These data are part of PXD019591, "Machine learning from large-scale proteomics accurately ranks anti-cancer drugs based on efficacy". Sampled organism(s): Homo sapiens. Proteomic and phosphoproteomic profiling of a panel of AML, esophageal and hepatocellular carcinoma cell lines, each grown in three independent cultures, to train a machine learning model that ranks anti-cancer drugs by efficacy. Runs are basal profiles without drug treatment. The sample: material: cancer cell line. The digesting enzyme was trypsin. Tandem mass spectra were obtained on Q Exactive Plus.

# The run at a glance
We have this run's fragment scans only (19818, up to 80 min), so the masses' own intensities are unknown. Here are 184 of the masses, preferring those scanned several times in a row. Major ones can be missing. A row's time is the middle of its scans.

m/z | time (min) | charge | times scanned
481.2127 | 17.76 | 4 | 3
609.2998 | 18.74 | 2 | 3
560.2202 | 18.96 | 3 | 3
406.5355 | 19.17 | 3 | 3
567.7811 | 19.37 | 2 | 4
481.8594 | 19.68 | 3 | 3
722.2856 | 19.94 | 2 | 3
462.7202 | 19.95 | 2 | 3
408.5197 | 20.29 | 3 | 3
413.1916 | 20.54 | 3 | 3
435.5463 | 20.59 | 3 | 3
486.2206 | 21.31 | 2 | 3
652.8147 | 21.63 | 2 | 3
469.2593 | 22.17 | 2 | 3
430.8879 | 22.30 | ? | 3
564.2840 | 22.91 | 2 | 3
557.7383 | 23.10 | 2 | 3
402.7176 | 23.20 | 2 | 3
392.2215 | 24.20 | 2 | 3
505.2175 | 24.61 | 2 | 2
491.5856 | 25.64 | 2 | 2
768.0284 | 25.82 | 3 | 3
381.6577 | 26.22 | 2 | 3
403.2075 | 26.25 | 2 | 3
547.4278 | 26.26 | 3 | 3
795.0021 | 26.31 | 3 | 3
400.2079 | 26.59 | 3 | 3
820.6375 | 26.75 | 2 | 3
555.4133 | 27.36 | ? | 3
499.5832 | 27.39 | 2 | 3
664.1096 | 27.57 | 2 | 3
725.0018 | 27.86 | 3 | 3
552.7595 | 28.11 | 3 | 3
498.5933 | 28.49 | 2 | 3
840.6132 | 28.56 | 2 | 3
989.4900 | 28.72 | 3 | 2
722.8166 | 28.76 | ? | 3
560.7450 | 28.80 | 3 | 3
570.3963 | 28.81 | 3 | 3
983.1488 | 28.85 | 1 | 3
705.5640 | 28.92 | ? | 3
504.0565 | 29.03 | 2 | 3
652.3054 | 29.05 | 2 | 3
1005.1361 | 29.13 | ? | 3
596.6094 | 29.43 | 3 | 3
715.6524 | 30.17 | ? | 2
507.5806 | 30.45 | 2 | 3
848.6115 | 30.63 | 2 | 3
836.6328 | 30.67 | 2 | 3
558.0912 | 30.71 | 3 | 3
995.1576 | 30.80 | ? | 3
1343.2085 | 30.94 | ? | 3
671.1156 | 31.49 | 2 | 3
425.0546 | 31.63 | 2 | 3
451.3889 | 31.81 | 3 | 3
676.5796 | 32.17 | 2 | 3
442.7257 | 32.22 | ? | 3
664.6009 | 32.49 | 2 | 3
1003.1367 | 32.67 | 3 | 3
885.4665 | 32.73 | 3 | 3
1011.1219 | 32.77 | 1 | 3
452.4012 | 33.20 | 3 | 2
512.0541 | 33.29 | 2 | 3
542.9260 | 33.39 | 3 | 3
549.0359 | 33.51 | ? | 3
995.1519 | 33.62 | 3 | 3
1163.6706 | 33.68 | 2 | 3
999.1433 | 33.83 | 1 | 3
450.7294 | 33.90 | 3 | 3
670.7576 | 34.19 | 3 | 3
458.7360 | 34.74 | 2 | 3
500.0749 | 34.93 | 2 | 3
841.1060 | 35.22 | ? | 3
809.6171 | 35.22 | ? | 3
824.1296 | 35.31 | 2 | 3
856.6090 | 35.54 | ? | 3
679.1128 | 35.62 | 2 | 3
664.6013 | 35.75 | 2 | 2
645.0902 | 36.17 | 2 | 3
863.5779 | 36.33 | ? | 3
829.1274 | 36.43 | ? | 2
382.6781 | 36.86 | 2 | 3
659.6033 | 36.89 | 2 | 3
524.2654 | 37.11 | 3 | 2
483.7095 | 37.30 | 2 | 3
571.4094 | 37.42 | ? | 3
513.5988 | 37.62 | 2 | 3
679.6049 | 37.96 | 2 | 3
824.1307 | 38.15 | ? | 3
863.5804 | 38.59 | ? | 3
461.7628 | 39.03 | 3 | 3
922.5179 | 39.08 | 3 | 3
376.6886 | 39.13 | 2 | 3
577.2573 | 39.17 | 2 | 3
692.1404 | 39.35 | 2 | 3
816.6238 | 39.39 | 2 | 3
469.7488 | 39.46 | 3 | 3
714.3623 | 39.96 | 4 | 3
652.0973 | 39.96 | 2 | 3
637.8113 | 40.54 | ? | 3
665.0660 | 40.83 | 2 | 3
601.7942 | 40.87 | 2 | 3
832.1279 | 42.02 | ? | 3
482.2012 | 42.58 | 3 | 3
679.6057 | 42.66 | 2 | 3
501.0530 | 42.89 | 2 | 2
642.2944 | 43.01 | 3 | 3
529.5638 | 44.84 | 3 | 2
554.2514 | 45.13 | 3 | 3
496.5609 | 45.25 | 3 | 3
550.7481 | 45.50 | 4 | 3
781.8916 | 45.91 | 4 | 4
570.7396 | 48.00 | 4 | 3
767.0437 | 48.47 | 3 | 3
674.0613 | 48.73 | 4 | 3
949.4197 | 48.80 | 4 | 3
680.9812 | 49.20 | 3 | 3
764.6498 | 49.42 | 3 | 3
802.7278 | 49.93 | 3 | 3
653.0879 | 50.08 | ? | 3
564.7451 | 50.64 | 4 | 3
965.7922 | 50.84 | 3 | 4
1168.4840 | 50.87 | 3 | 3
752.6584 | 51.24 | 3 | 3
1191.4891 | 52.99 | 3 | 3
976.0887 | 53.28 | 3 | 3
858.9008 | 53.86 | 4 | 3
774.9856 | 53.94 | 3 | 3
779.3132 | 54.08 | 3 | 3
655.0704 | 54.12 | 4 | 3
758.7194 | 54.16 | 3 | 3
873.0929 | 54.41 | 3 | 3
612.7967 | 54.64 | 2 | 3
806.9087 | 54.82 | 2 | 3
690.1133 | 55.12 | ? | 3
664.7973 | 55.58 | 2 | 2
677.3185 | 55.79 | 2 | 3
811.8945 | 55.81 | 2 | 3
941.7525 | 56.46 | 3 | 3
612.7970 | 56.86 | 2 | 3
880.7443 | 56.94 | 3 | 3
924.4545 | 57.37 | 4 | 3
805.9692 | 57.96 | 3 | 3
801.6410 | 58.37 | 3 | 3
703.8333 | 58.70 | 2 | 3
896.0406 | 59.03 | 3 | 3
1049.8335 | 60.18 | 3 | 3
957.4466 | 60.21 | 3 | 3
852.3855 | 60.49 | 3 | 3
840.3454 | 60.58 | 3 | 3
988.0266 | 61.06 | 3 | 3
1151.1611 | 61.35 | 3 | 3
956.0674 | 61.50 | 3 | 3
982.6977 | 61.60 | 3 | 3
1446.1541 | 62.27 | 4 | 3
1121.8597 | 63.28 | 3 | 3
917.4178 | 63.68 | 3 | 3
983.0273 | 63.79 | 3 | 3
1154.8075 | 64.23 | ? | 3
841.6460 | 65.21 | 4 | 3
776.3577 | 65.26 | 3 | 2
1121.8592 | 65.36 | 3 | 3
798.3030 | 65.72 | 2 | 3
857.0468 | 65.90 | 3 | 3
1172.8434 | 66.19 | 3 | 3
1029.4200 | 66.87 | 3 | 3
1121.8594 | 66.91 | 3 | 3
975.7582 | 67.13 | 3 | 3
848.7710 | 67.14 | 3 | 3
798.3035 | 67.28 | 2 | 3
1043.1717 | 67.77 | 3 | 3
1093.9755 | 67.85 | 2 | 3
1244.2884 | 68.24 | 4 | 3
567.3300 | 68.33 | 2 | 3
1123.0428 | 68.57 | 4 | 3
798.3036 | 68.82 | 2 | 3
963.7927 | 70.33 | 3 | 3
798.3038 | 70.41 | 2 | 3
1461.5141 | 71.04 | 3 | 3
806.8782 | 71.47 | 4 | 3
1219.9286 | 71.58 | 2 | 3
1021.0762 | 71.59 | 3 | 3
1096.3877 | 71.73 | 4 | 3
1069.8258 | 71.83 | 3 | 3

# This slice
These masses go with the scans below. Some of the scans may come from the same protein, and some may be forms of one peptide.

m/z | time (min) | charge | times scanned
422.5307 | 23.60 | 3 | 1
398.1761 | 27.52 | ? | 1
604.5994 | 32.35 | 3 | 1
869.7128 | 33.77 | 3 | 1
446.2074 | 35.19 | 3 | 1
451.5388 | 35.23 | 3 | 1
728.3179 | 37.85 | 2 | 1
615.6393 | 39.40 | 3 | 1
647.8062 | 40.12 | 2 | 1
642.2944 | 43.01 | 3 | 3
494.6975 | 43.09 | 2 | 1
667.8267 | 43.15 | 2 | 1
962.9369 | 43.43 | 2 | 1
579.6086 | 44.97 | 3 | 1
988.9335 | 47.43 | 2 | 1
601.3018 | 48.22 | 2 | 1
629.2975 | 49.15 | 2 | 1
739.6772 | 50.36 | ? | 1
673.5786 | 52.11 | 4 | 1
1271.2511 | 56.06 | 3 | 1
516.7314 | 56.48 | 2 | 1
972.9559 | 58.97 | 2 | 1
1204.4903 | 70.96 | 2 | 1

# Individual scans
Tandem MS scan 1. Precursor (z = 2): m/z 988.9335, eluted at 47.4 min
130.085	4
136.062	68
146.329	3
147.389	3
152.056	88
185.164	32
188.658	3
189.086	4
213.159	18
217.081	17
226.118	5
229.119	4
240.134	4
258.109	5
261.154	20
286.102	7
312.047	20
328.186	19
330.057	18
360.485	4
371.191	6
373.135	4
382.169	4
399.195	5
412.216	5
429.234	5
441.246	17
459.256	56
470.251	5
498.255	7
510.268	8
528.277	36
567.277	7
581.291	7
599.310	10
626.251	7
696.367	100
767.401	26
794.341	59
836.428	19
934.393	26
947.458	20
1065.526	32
Fragment ions: y(2) +NK (261.154), y(4) +PT (459.256), y(5) +S(ph) (626.251), y(7) +PA (794.341), b(2) +VL (213.159), b(3) +D (328.186), b(4) +T (429.234), y(1)-NH3 (130.085), y(4)-H2O (441.246), y(5)-H3PO4 (528.277), y(6)-H3PO4 (599.310), y(7)-H3PO4 (696.367), y(8)-H3PO4 (767.401), y(9)-H2O (934.393), b(5)-H2O (498.255), a(2) (185.164), int. TS (189.086), int. DT (217.081), int. LD (229.119), int. APA (240.134)
Suggested sequence: VLDTSS(ph)LTQSAPAS(ph)PTNK
Match confidence: 0.35
Could also be: VLDTS(ph)SLTQSAPAS(ph)PTNK [0.25]; VLDTSSLTQS(ph)APAS(ph)PTNK [0.20]; VLDTSSLT(ph)QSAPAS(ph)PTNK [0.15]
The fragments leave the site open.
Source protein: Regulatory-associated protein of mTOR (RPTOR, Q8N122)

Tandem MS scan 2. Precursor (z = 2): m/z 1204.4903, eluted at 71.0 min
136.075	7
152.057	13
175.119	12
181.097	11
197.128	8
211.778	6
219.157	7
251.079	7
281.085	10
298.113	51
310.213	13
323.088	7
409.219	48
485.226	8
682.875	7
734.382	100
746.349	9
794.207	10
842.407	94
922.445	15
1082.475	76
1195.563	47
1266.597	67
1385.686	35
Fragment ions: y(1) +R (175.119), y(3) +SF (409.219), y(6) +PLD (734.382), y(8) +GM (922.445), y(9) +C(cam) (1082.475), y(10) +I (1195.563), y(11) +A (1266.597), b(3)-H2O (298.113), Imm-Y (136.075)
Suggested sequence: NNSYTS(ph)YTMAIC(cam)GMPLDSFR
Match confidence: 0.25
Could also be: NNSYTSY(ph)TMAIC(cam)GMPLDSFR [0.20]; NNSYTSYT(ph)MAIC(cam)GMPLDSFR [0.15]; NNSY(ph)TSYTMAIC(cam)GMPLDSFR [0.10]
The fragments leave the site open.
Source protein: Sodium-dependent phosphate transporter 1 (SLC20A1, Q8WUM9), if the peptide is right

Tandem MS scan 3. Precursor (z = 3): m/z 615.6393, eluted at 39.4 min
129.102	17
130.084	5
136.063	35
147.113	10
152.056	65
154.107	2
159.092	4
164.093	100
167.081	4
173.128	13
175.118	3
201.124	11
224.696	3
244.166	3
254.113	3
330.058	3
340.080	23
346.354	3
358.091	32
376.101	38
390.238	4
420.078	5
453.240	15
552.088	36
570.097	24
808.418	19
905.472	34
Fragment ions: y(1) +K (147.113), y(4) +GSV (390.238), y(8) (808.418), y(9) +P (905.472), y(9)²⁺ (453.240), b(2) +LS (201.124), y(1)-H2O (129.102), y(1)-NH3 (130.084), a(2) (173.128)
Suggested sequence: LSLEGDHSTPPSAYGSVK
Match confidence: 0.90
Source protein: Annexin A2 (ANXA2, P07355) (or a close relative)

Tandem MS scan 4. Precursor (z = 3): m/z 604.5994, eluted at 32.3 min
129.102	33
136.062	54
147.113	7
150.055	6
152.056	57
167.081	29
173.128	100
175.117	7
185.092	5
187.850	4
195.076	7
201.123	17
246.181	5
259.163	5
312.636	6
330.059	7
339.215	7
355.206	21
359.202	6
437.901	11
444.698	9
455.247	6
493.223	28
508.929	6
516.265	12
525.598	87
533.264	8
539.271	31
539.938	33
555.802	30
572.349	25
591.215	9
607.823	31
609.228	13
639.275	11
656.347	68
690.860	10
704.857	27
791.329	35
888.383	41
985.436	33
Fragment ions: y(1) +K (147.113), y(2) +V (246.181), y(7) (791.329), y(8) +P (888.383), y(8)²⁺ (444.698), y(9) +P (985.436), y(9)²⁺ (493.223), b(2) +SL (201.123), b(6) (639.275), y(1)-H2O (129.102), a(2) (173.128)
Suggested sequence: SLEGDHSTPPSAY(ph)GSVK
Match confidence: 0.85
Source protein: Annexin A2 (ANXA2, P07355) (or a close relative)

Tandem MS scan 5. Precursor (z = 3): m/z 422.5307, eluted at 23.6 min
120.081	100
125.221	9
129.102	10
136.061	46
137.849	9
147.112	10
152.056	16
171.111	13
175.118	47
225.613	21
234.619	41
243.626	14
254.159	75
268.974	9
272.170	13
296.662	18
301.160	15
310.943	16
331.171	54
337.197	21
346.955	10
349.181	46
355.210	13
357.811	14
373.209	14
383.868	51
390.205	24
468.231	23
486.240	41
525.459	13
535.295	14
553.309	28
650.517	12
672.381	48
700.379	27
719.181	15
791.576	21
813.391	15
Fragment ions: y(1) +R (175.118), y(3) +SS (349.181), y(4) +H (486.240), y(4)²⁺ (243.626), b(2) +RP (254.159), b(3) +T (355.210), y(3)-H2O (331.171), y(4)-H2O (468.231), y(4)-H2O²⁺ (234.619), y(7)-H3PO4 (813.391), b(3)-H2O (337.197), b(5)-H3PO4 (535.295), Imm-F (120.081)
Suggested sequence: RPTPT(ph)FHSSR
Match confidence: 0.55
Could also be: RPTPTFHSS(ph)R [0.20]; RPTPTFHS(ph)SR [0.15]; RPT(ph)PTFHSSR [0.10]
The fragments leave the site open.
Source protein: Microtubule-actin cross-linking factor 1, isoforms 1/2/3/4/5 (MACF1, Q9UPN3)

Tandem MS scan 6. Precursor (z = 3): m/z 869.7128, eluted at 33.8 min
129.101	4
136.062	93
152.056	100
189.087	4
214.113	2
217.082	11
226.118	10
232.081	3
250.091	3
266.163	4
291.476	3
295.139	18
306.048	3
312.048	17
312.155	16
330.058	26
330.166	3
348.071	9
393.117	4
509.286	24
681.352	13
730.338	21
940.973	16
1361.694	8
Fragment ions: y(4) (509.286), y(12)²⁺ (730.338), b(2) +DT (217.082), b(3) +L (330.166), y(1)-H2O (129.101), y(2)-H2O (266.163), y(12)-H3PO4 (1361.694), y(12)-H3PO4²⁺ (681.352), b(3)-H2O (312.155), a(2) (189.087), int. PQS(ph) (393.117)
Suggested sequence: DTLSNPQS(ph)PQPSPYNS(ph)PKPQHK
Match confidence: 0.25
Could also be: DTLSNPQS(ph)PQPS(ph)PYNSPKPQHK [0.25]
The fragments leave the site open.
Source protein: E3 ubiquitin-protein ligase NEDD4-like (NEDD4L, Q96PU5), if the peptide is right

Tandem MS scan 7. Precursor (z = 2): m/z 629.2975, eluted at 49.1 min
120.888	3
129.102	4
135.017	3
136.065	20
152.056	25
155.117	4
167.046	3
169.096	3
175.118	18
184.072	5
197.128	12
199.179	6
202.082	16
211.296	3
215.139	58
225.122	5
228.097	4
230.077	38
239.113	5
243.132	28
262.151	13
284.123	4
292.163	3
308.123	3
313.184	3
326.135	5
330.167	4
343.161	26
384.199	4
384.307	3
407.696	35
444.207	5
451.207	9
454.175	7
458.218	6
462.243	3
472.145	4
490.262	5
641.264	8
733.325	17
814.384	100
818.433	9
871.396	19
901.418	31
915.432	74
Fragment ions: y(1) +R (175.118), y(2) +S (262.151), y(6) (814.384), y(6)²⁺ (407.696), y(7) +T (915.432), y(7)²⁺ (458.218), b(2) +ND (230.077), b(3) +I (343.161), b(4) +T (444.207), b(3)-NH3 (326.135), a(2) (202.082), int. IT-H2O (197.128), int. IT (215.139), int. DIT (330.167), int. PY(ph)L (454.175)
Suggested sequence: NDITPY(ph)LVSR
Match confidence: 0.99
Source protein: Serine/threonine-protein kinase PRP4 homolog (PRP4K, Q13523)

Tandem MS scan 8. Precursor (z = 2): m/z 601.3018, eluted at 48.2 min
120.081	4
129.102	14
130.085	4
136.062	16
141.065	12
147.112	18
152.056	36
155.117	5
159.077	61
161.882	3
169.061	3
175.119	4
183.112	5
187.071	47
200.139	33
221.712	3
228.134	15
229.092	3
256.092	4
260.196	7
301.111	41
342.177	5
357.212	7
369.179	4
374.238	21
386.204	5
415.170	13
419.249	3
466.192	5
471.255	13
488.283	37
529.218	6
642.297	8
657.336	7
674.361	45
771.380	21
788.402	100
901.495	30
Fragment ions: y(1) +K (147.112), y(2) +L (260.196), y(3) +N (374.238), y(4) +N (488.283), y(5) +W (674.361), y(6) +N (788.402), y(7) +I (901.495), b(2) +DA (187.071), b(3) +N (301.111), y(1)-H2O (129.102), y(1)-NH3 (130.085), y(3)-NH3 (357.212), y(4)-NH3 (471.255), y(5)-NH3 (657.336), y(6)-NH3 (771.380), b(2)-H2O (169.061), a(2) (159.077), int. NI-CO (200.139), int. NI (228.134), int. NN (229.092), int. NIN (342.177), int. NWN (415.170), int. NWNN (529.218)
Suggested sequence: DANINWNNLK
Match confidence: 0.99
Source protein: Serotransferrin (TF, Q29443, Bos taurus), a common contaminant

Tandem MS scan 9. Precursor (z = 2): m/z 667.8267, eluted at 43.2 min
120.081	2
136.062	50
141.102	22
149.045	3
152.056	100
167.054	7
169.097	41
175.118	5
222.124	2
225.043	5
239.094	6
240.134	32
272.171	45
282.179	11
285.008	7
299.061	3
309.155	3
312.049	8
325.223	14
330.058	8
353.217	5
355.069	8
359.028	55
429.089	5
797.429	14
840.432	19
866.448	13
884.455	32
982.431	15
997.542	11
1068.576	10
Fragment ions: y(1) +R (175.118), y(2) +P (272.171), y(9) (982.431), b(2) +AP (169.097), b(3) +A (240.134), b(4) +L (353.217), y(8)-H3PO4 (797.429), y(9)-H3PO4 (884.455), y(10)-H3PO4 (997.542), y(11)-H3PO4 (1068.576), b(3)-H2O (222.124), a(2) (141.102), a(4) (325.223), int. PAL (282.179)
Suggested sequence: APALSGANLTS(ph)PR
Match confidence: 0.85
Source protein: Serine/arginine repetitive matrix protein 2 (SRRM2, Q9UQ35)

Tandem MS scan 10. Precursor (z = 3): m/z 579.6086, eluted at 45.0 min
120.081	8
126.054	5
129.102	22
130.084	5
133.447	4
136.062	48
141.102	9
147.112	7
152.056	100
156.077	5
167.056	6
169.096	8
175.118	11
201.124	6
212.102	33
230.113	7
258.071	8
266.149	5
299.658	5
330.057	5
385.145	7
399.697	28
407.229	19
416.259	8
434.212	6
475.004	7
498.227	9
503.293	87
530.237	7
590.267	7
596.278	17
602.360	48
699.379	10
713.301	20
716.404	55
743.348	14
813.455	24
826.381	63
Fragment ions: y(1) +R (175.118), y(3) +QL (416.259), y(4) +S (503.293), y(5) +V (602.360), y(6) +N (716.404), y(7) +P (813.455), y(7)²⁺ (407.229), b(2) +TQ (230.113), b(4) +YH (530.237), y(6)-NH3 (699.379), b(2)-H2O (212.102), b(7)-H3PO4 (713.301), b(8)-H3PO4 (826.381)
Suggested sequence: TQYHGGS(ph)LPNVSQLR
Match confidence: 0.90
Could also be: T(ph)QYHGGSLPNVSQLR [0.05]
The fragments leave the site open.
Source protein: CREB-regulated transcription coactivator 3 (CRTC3, Q6UUV7)

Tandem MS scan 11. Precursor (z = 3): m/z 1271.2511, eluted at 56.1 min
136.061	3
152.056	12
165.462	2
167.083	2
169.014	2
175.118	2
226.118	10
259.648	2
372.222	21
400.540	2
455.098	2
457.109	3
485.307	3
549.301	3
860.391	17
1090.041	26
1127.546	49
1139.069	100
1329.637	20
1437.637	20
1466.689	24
Fragment ions: y(1) +R (175.118), y(7) (860.391), y(10) +PGL (1127.546), y(12) +TT (1329.637), y(13) +H (1466.689), y(21)²⁺ (1139.069), b(14)-H3PO4 (1437.637), int. PPPSVA (549.301)
Suggested sequence: S(ph)C(cam)SVTDAVAEQGHLPPPSVAYVHTTPGLPSGWEER
Match confidence: 0.30
Could also be: SC(cam)S(ph)VTDAVAEQGHLPPPSVAYVHTTPGLPSGWEER [0.20]; SC(cam)SVT(ph)DAVAEQGHLPPPSVAYVHTTPGLPSGWEER [0.10]
The fragments leave the site open.
Source protein: a variant or close relative of E3 ubiquitin-protein ligase NEDD4-like (NEDD4L, Q96PU5), if the peptide is right

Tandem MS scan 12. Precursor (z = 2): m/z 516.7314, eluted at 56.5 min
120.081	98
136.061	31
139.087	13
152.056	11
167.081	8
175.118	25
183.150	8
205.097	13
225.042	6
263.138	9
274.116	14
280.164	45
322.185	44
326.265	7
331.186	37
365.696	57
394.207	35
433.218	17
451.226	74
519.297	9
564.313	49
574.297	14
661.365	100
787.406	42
Fragment ions: y(1) +R (175.118), y(2) +F (322.185), y(3) +E (451.226), y(4) +L (564.313), y(5) +P (661.365), y(5)²⁺ (331.186), b(2) +FG (205.097), y(3)-H2O (433.218), y(6)-H3PO4²⁺ (365.696), y(7)-H3PO4 (787.406), y(7)-H3PO4²⁺ (394.207), b(3)-H3PO4 (274.116), Imm-F (120.081)
Suggested sequence: FGS(ph)PLEFR
Match confidence: 0.99
Source protein: Serine/arginine repetitive matrix protein 2 (SRRM2, Q9UQ35)

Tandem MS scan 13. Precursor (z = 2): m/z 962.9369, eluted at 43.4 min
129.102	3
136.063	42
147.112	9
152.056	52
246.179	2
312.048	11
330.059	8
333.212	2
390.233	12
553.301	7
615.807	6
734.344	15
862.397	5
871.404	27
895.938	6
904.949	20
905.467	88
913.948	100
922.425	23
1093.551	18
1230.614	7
Against scan 3, this peptide measures about 79.96 Da heavier. Recurring here: that scan's y(1), y(4) and y(9).
Fragment ions: y(1) +K (147.112), y(2) +V (246.179), y(3) +S (333.212), y(4) +G (390.233), y(5) +Y (553.301), y(9) (905.467), y(11) +ST (1093.551), y(12) +H (1230.614), y(12)²⁺ (615.807), y(1)-H2O (129.102), b(7)-H3PO4 (734.344), b(9)-H3PO4 (922.425), precursor-H3PO4²⁺ (913.948)
Suggested sequence: LS(ph)LEGDHSTPPSAYGSVK
Match confidence: 0.90
Source protein: Annexin A2 (ANXA2, P07355) (or a close relative)

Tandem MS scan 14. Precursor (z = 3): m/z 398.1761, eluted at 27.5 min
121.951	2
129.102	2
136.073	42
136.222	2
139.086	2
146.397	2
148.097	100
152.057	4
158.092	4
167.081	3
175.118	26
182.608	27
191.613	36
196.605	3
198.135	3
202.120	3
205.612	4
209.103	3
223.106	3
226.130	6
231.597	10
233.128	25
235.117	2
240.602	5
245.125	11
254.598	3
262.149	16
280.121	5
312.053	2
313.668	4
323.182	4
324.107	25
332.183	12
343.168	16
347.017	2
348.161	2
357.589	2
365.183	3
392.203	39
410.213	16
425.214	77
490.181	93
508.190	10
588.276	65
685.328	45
Fragment ions: y(1) +R (175.118), y(2) +S (262.149), y(3) +Y (425.214), y(4) +Y (588.276), y(5) +P (685.328), y(5)²⁺ (343.168), b(2) +RS(ph) (324.107), b(4) +PS (508.190), b(4)²⁺ (254.598), y(1)-NH3 (158.092), y(2)-NH3 (245.125), b(2)-H3PO4 (226.130), b(3)-H3PO4 (323.182), b(4)-H3PO4 (410.213), b(4)-H2O (490.181), b(4)-H3PO4²⁺ (205.612)
Suggested sequence: RS(ph)PSPYYSR
Match confidence: 0.99
Source protein: Transformer-2 protein homolog beta (TRA2B, P62995) (or a close relative)

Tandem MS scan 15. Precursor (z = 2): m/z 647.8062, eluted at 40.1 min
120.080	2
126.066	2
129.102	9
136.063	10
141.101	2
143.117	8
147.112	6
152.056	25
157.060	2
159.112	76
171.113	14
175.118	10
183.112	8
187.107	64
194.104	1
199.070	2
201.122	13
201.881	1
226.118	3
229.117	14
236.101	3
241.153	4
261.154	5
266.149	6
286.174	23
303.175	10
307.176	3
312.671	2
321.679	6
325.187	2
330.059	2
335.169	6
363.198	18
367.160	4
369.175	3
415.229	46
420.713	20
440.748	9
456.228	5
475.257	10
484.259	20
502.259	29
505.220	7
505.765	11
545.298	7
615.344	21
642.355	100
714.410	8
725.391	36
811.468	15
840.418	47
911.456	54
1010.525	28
Fragment ions: y(1) +R (175.118), y(2) +Q (303.175), y(4) +EL (545.298), y(5) +P (642.355), y(5)²⁺ (321.679), y(8)²⁺ +ADT(ph) (505.220), b(2) +SV (187.107), b(3) +V (286.174), y(5)-H2O²⁺ (312.671), y(6)-H3PO4 (725.391), y(6)-H3PO4²⁺ (363.198), y(7)-H3PO4 (840.418), y(7)-H3PO4²⁺ (420.713), y(8)-H3PO4 (911.456), y(8)-H3PO4²⁺ (456.228), y(9)-H3PO4 (1010.525), y(9)-H3PO4²⁺ (505.765), a(2) (159.112), int. VA-CO (143.117), int. VA (171.113)
Suggested sequence: SVVADT(ph)PELQR
Match confidence: 0.99
Source protein: LIM and SH3 domain protein 1 (LASP1, Q14847)

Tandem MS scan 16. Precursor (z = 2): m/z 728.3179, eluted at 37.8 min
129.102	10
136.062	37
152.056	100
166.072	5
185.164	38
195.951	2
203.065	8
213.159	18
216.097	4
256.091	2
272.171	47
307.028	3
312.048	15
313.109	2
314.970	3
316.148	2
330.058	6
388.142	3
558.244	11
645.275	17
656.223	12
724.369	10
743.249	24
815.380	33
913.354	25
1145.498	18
Fragment ions: y(2) +PR (272.171), y(5) +GC(cam)S(ph) (656.223), y(6) +S (743.249), y(8) +GL (913.354), b(2) +LV (213.159), y(5)-H3PO4 (558.244), y(6)-H3PO4 (645.275), y(8)-H3PO4 (815.380), y(11)-H3PO4 (1145.498), a(2) (185.164), int. DS (203.065), int. SQ (216.097), int. DSQG (388.142)
Suggested sequence: LVDSQGLSGC(cam)S(ph)PR
Match confidence: 0.90
Source protein: SAM and SH3 domain-containing protein 1 (SASH1, O94885)

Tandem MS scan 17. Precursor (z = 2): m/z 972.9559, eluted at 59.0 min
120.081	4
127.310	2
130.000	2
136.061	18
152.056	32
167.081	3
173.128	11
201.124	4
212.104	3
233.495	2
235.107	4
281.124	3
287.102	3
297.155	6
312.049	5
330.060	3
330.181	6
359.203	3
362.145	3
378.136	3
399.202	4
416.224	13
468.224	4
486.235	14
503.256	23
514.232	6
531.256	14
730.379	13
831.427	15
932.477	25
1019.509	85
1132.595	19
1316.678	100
Fragment ions: y(3) +PSR (359.203), y(4) +G (416.224), y(5) +S (503.256), y(7) +NL (730.379), y(8) +T (831.427), y(9) +T (932.477), y(10) +S (1019.509), y(11) +L (1132.595), y(13) +PS (1316.678), b(2) +FS (235.107), y(4)-NH3 (399.202), b(3)-H2O (330.181), b(5)-H3PO4 (531.256), int. SL-CO (173.128), int. SL (201.124), int. NP (212.104), Imm-F (120.081)
Suggested sequence: FSLS(ph)NPSLSTTNLSGPSR
Match confidence: 0.95
Could also be: FS(ph)LSNPSLSTTNLSGPSR [0.05]
The fragments leave the site open.
Source protein: CREB-regulated transcription coactivator 3 (CRTC3, Q6UUV7)

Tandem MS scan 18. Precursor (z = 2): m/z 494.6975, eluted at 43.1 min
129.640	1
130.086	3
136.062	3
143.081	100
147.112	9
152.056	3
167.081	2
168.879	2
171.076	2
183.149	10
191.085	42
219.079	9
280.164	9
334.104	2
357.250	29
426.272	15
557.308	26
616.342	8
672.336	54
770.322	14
Fragment ions: y(1) +K (147.112), y(3) +PI (357.250), y(6) +DMS(ph) (770.322), b(2) +SM (219.079), b(3) +D (334.104), y(1)-NH3 (130.086), y(4)-H3PO4 (426.272), y(5)-H3PO4 (557.308), y(6)-H3PO4 (672.336), a(2) (191.085)
Suggested sequence: SMDMS(ph)PIK
Match confidence: 0.99
Source protein: ATP-dependent RNA helicase DHX8 (DHX8, Q14562)

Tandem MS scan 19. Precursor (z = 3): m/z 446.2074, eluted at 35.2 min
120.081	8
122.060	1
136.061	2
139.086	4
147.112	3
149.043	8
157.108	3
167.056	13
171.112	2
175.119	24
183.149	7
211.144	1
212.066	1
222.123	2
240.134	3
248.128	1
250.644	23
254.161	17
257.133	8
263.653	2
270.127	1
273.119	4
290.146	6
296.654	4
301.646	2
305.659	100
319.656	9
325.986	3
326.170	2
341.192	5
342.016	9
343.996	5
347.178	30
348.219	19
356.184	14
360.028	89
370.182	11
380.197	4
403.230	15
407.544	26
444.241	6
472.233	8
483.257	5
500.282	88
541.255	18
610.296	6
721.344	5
Fragment ions: y(1) +R (175.119), y(2) +D (290.146), y(3) +L (403.230), y(4) +P (500.282), y(4)²⁺ (250.644), b(2) +RP (254.161), b(3) +S (341.192), b(4) +M (472.233), y(1)-H2O (157.108), y(2)-NH3 (273.119), y(4)-NH3 (483.257), b(5)-H3PO4 (541.255), b(6)-H3PO4²⁺ (319.656), b(7)-H3PO4²⁺ (370.182), a(4) (444.241), int. PLD (326.170)
Suggested sequence: RPSMS(ph)PTPLDR
Match confidence: 0.95
Source protein: Serine/arginine repetitive matrix protein 2 (SRRM2, Q9UQ35)

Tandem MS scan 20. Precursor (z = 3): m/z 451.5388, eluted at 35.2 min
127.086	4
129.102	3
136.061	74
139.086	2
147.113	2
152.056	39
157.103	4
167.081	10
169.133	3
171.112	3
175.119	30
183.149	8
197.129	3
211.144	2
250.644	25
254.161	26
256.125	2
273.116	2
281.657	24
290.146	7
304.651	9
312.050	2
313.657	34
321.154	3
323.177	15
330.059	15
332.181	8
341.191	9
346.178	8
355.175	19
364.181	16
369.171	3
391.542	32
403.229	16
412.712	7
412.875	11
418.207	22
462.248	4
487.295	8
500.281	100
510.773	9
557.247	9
Compared with scan 19, the neutral mass is about 15.99 Da heavier. Recurring here: scan 19's b(2), b(3), y(1), y(2), y(3), y(4) and y(4)²⁺.
Fragment ions: y(1) +R (175.119), y(2) +D (290.146), y(3) +L (403.229), y(4) +P (500.281), y(4)²⁺ (250.644), b(2) +RP (254.161), b(3) +S (341.191), y(2)-NH3 (273.116), b(5)-H3PO4 (557.247)
Suggested sequence: RPSM(ox)S(ph)PTPLDR
Match confidence: 0.80
Could also be: RPSM(ox)SPT(ph)PLDR [0.20]
The fragments leave the site open.
Source protein: Serine/arginine repetitive matrix protein 2 (SRRM2, Q9UQ35)

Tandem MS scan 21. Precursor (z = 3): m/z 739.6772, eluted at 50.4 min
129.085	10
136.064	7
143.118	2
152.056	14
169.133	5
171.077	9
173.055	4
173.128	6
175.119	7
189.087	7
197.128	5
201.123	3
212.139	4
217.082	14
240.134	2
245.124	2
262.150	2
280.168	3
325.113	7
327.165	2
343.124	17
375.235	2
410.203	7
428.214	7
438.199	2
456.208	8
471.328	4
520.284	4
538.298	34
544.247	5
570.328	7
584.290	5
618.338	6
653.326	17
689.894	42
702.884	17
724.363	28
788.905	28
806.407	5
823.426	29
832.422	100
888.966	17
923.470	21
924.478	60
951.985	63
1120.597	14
Fragment ions: y(1) +R (175.119), y(2) +S (262.150), y(3) +I (375.235), y(4) +Y (538.298), y(5) +D (653.326), y(5)²⁺ (327.165), y(6) +A (724.363), y(7) +V (823.426), y(8) +T (924.478), y(10) +PV (1120.597), y(12)²⁺ +RQ (702.884), y(14)²⁺ +GD (788.905), y(15)²⁺ +S (832.422), y(16)²⁺ +I (888.966), b(2) +TD (217.082), y(2)-NH3 (245.124), y(4)-H2O (520.284), y(7)-NH3 (806.407), y(17)-H3PO4²⁺ (923.470), y(18)-H3PO4²⁺ (951.985), b(4)-H3PO4 (343.124), b(5)-H3PO4 (456.208), a(2) (189.087), int. PV-CO (169.133), int. DG (173.055), int. IS-CO (173.128), int. PV (197.128), int. IS (201.123)
Suggested sequence: TDGS(ph)ISGDRQPVTVADYISR
Match confidence: 0.99
Source protein: RNA-binding protein FXR2 (FXR2, P51116)

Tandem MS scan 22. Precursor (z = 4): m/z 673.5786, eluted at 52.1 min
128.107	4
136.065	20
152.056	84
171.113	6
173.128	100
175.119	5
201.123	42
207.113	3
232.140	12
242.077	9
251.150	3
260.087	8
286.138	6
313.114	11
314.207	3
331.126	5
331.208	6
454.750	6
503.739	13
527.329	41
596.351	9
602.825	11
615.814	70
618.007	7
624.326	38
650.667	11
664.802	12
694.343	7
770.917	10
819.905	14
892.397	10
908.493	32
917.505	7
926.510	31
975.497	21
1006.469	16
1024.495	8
Fragment ions: y(1) +R (175.119), y(2) +G (232.140), y(3) +V (331.208), y(5) +PV (527.329), y(9) (1006.469), y(9)²⁺ (503.739), y(18)²⁺ (1024.495), b(2) +SL (201.123), b(3) +L (314.207), y(6)-H3PO4 (596.351), y(8)-NH3 (892.397), y(9)-H3PO4 (908.493), y(9)-H3PO4²⁺ (454.750), y(15)-H3PO4²⁺ (819.905), y(18)-H3PO4²⁺ (975.497), a(2) (173.128), int. LG (171.113), int. GDS-H2O (242.077), int. LH (251.150), int. GDS (260.087), int. LGD (286.138), int. GDSA (331.126)
Suggested sequence: SLLGDSAPTLHLNKGT(ph)PSQS(ph)PVVGR
Match confidence: 0.80
Could also be: SLLGDSAPT(ph)LHLNKGTPSQS(ph)PVVGR [0.05]
The fragments leave the site open.
Source protein: Arf-GAP domain and FG repeat-containing protein 1 (AGFG1, P52594)

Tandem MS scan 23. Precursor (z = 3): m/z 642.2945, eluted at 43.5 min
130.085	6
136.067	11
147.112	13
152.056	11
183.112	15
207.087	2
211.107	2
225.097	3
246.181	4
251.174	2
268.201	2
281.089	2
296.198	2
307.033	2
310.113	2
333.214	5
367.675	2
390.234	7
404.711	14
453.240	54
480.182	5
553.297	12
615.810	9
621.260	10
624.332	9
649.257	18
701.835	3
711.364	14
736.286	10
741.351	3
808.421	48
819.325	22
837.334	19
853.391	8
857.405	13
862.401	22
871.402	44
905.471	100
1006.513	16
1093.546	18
The same neutral mass as scan 13, in a different charge state and at about the same time. Shared peaks include that scan's y(1), y(2), y(3), y(4), y(5), y(9), y(11) and y(12)²⁺.
Fragment ions: y(1) +K (147.112), y(2) +V (246.181), y(3) +S (333.214), y(4) +G (390.234), y(5) +Y (553.297), y(6) +A (624.332), y(7) +S (711.364), y(8) +P (808.421), y(8)²⁺ (404.711), y(9) +P (905.471), y(9)²⁺ (453.240), y(10) +T (1006.513), y(11) +S (1093.546), y(12)²⁺ +H (615.810), y(14)²⁺ +GD (701.835), b(2) +LS(ph) (281.089), y(1)-NH3 (130.085), y(17)-H3PO4²⁺ (857.405), b(2)-H3PO4 (183.112), b(3)-H3PO4 (296.198), b(7)-H3PO4²⁺ (367.675), int. HS-H2O (207.087), int. HS (225.097), int. GDH (310.113)
Suggested sequence: LS(ph)LEGDHSTPPSAYGSVK
Match confidence: 0.99
Source protein: Annexin A2 (ANXA2, P07355) (or a close relative)

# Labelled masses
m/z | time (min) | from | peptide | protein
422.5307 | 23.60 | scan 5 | RPTPT(ph)FHSSR (site uncertain) | MACF1
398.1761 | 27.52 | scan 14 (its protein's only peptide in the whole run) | RS(ph)PSPYYSR | TRA2B (or a close relative) (rests on one peptide)
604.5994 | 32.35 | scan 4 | SLEGDHSTPPSAY(ph)GSVK | ANXA2 (or a close relative)
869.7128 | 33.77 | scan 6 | DTLSNPQS(ph)PQPSPYNS(ph)PKPQHK (only a guess) | NEDD4L, if the peptide is right
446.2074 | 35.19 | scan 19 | RPSMS(ph)PTPLDR | SRRM2
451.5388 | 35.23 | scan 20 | RPSM(ox)S(ph)PTPLDR (site uncertain) | SRRM2
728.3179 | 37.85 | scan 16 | LVDSQGLSGC(cam)S(ph)PR | SASH1
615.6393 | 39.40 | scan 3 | LSLEGDHSTPPSAYGSVK | ANXA2 (or a close relative)
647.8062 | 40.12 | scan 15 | SVVADT(ph)PELQR | LASP1
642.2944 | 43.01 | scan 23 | LS(ph)LEGDHSTPPSAYGSVK | ANXA2 (or a close relative)
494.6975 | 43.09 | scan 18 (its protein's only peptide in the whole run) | SMDMS(ph)PIK | DHX8 (rests on one peptide)
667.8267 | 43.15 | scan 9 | APALSGANLTS(ph)PR | SRRM2
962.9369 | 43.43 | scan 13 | LS(ph)LEGDHSTPPSAYGSVK | ANXA2 (or a close relative)
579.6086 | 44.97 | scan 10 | TQYHGGS(ph)LPNVSQLR (site uncertain) | CRTC3
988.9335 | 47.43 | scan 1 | VLDTSS(ph)LTQSAPAS(ph)PTNK (site uncertain) | RPTOR
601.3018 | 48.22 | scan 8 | DANINWNNLK | TF of Bos taurus, a contaminant
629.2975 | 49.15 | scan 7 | NDITPY(ph)LVSR | PRP4K
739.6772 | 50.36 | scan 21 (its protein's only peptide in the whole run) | TDGS(ph)ISGDRQPVTVADYISR | FXR2 (rests on one peptide)
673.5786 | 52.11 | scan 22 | SLLGDSAPTLHLNKGT(ph)PSQS(ph)PVVGR (site uncertain) | AGFG1
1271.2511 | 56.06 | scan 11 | S(ph)C(cam)SVTDAVAEQGHLPPPSVAYVHTTPGLPSGWEER (only a guess) | a variant or close relative of NEDD4L, if the peptide is right
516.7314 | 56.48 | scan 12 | FGS(ph)PLEFR | SRRM2
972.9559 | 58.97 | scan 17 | FSLS(ph)NPSLSTTNLSGPSR (site uncertain) | CRTC3
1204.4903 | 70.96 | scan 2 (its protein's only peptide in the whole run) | NNSYTS(ph)YTMAIC(cam)GMPLDSFR (only a guess) | SLC20A1, if the peptide is right (rests on one peptide)

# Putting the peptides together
- Scans 3, 4, 13 and 23: 2 peptides of Annexin A2 (ANXA2, P07355). These scans cover residues 11-28 of its 339 residues. Each could also come from a close relative.
- Scans 9, 12, 19 and 20: 3 peptides of Serine/arginine repetitive matrix protein 2 (SRRM2, Q9UQ35). These scans cover residues 1327-1334, 2119-2129 and 2372-2384 of its 2752 residues.
- Scans 10 and 17: 2 peptides of CREB-regulated transcription coactivator 3 (CRTC3, Q6UUV7). These scans cover residues 56-70 and 367-384 of its 619 residues.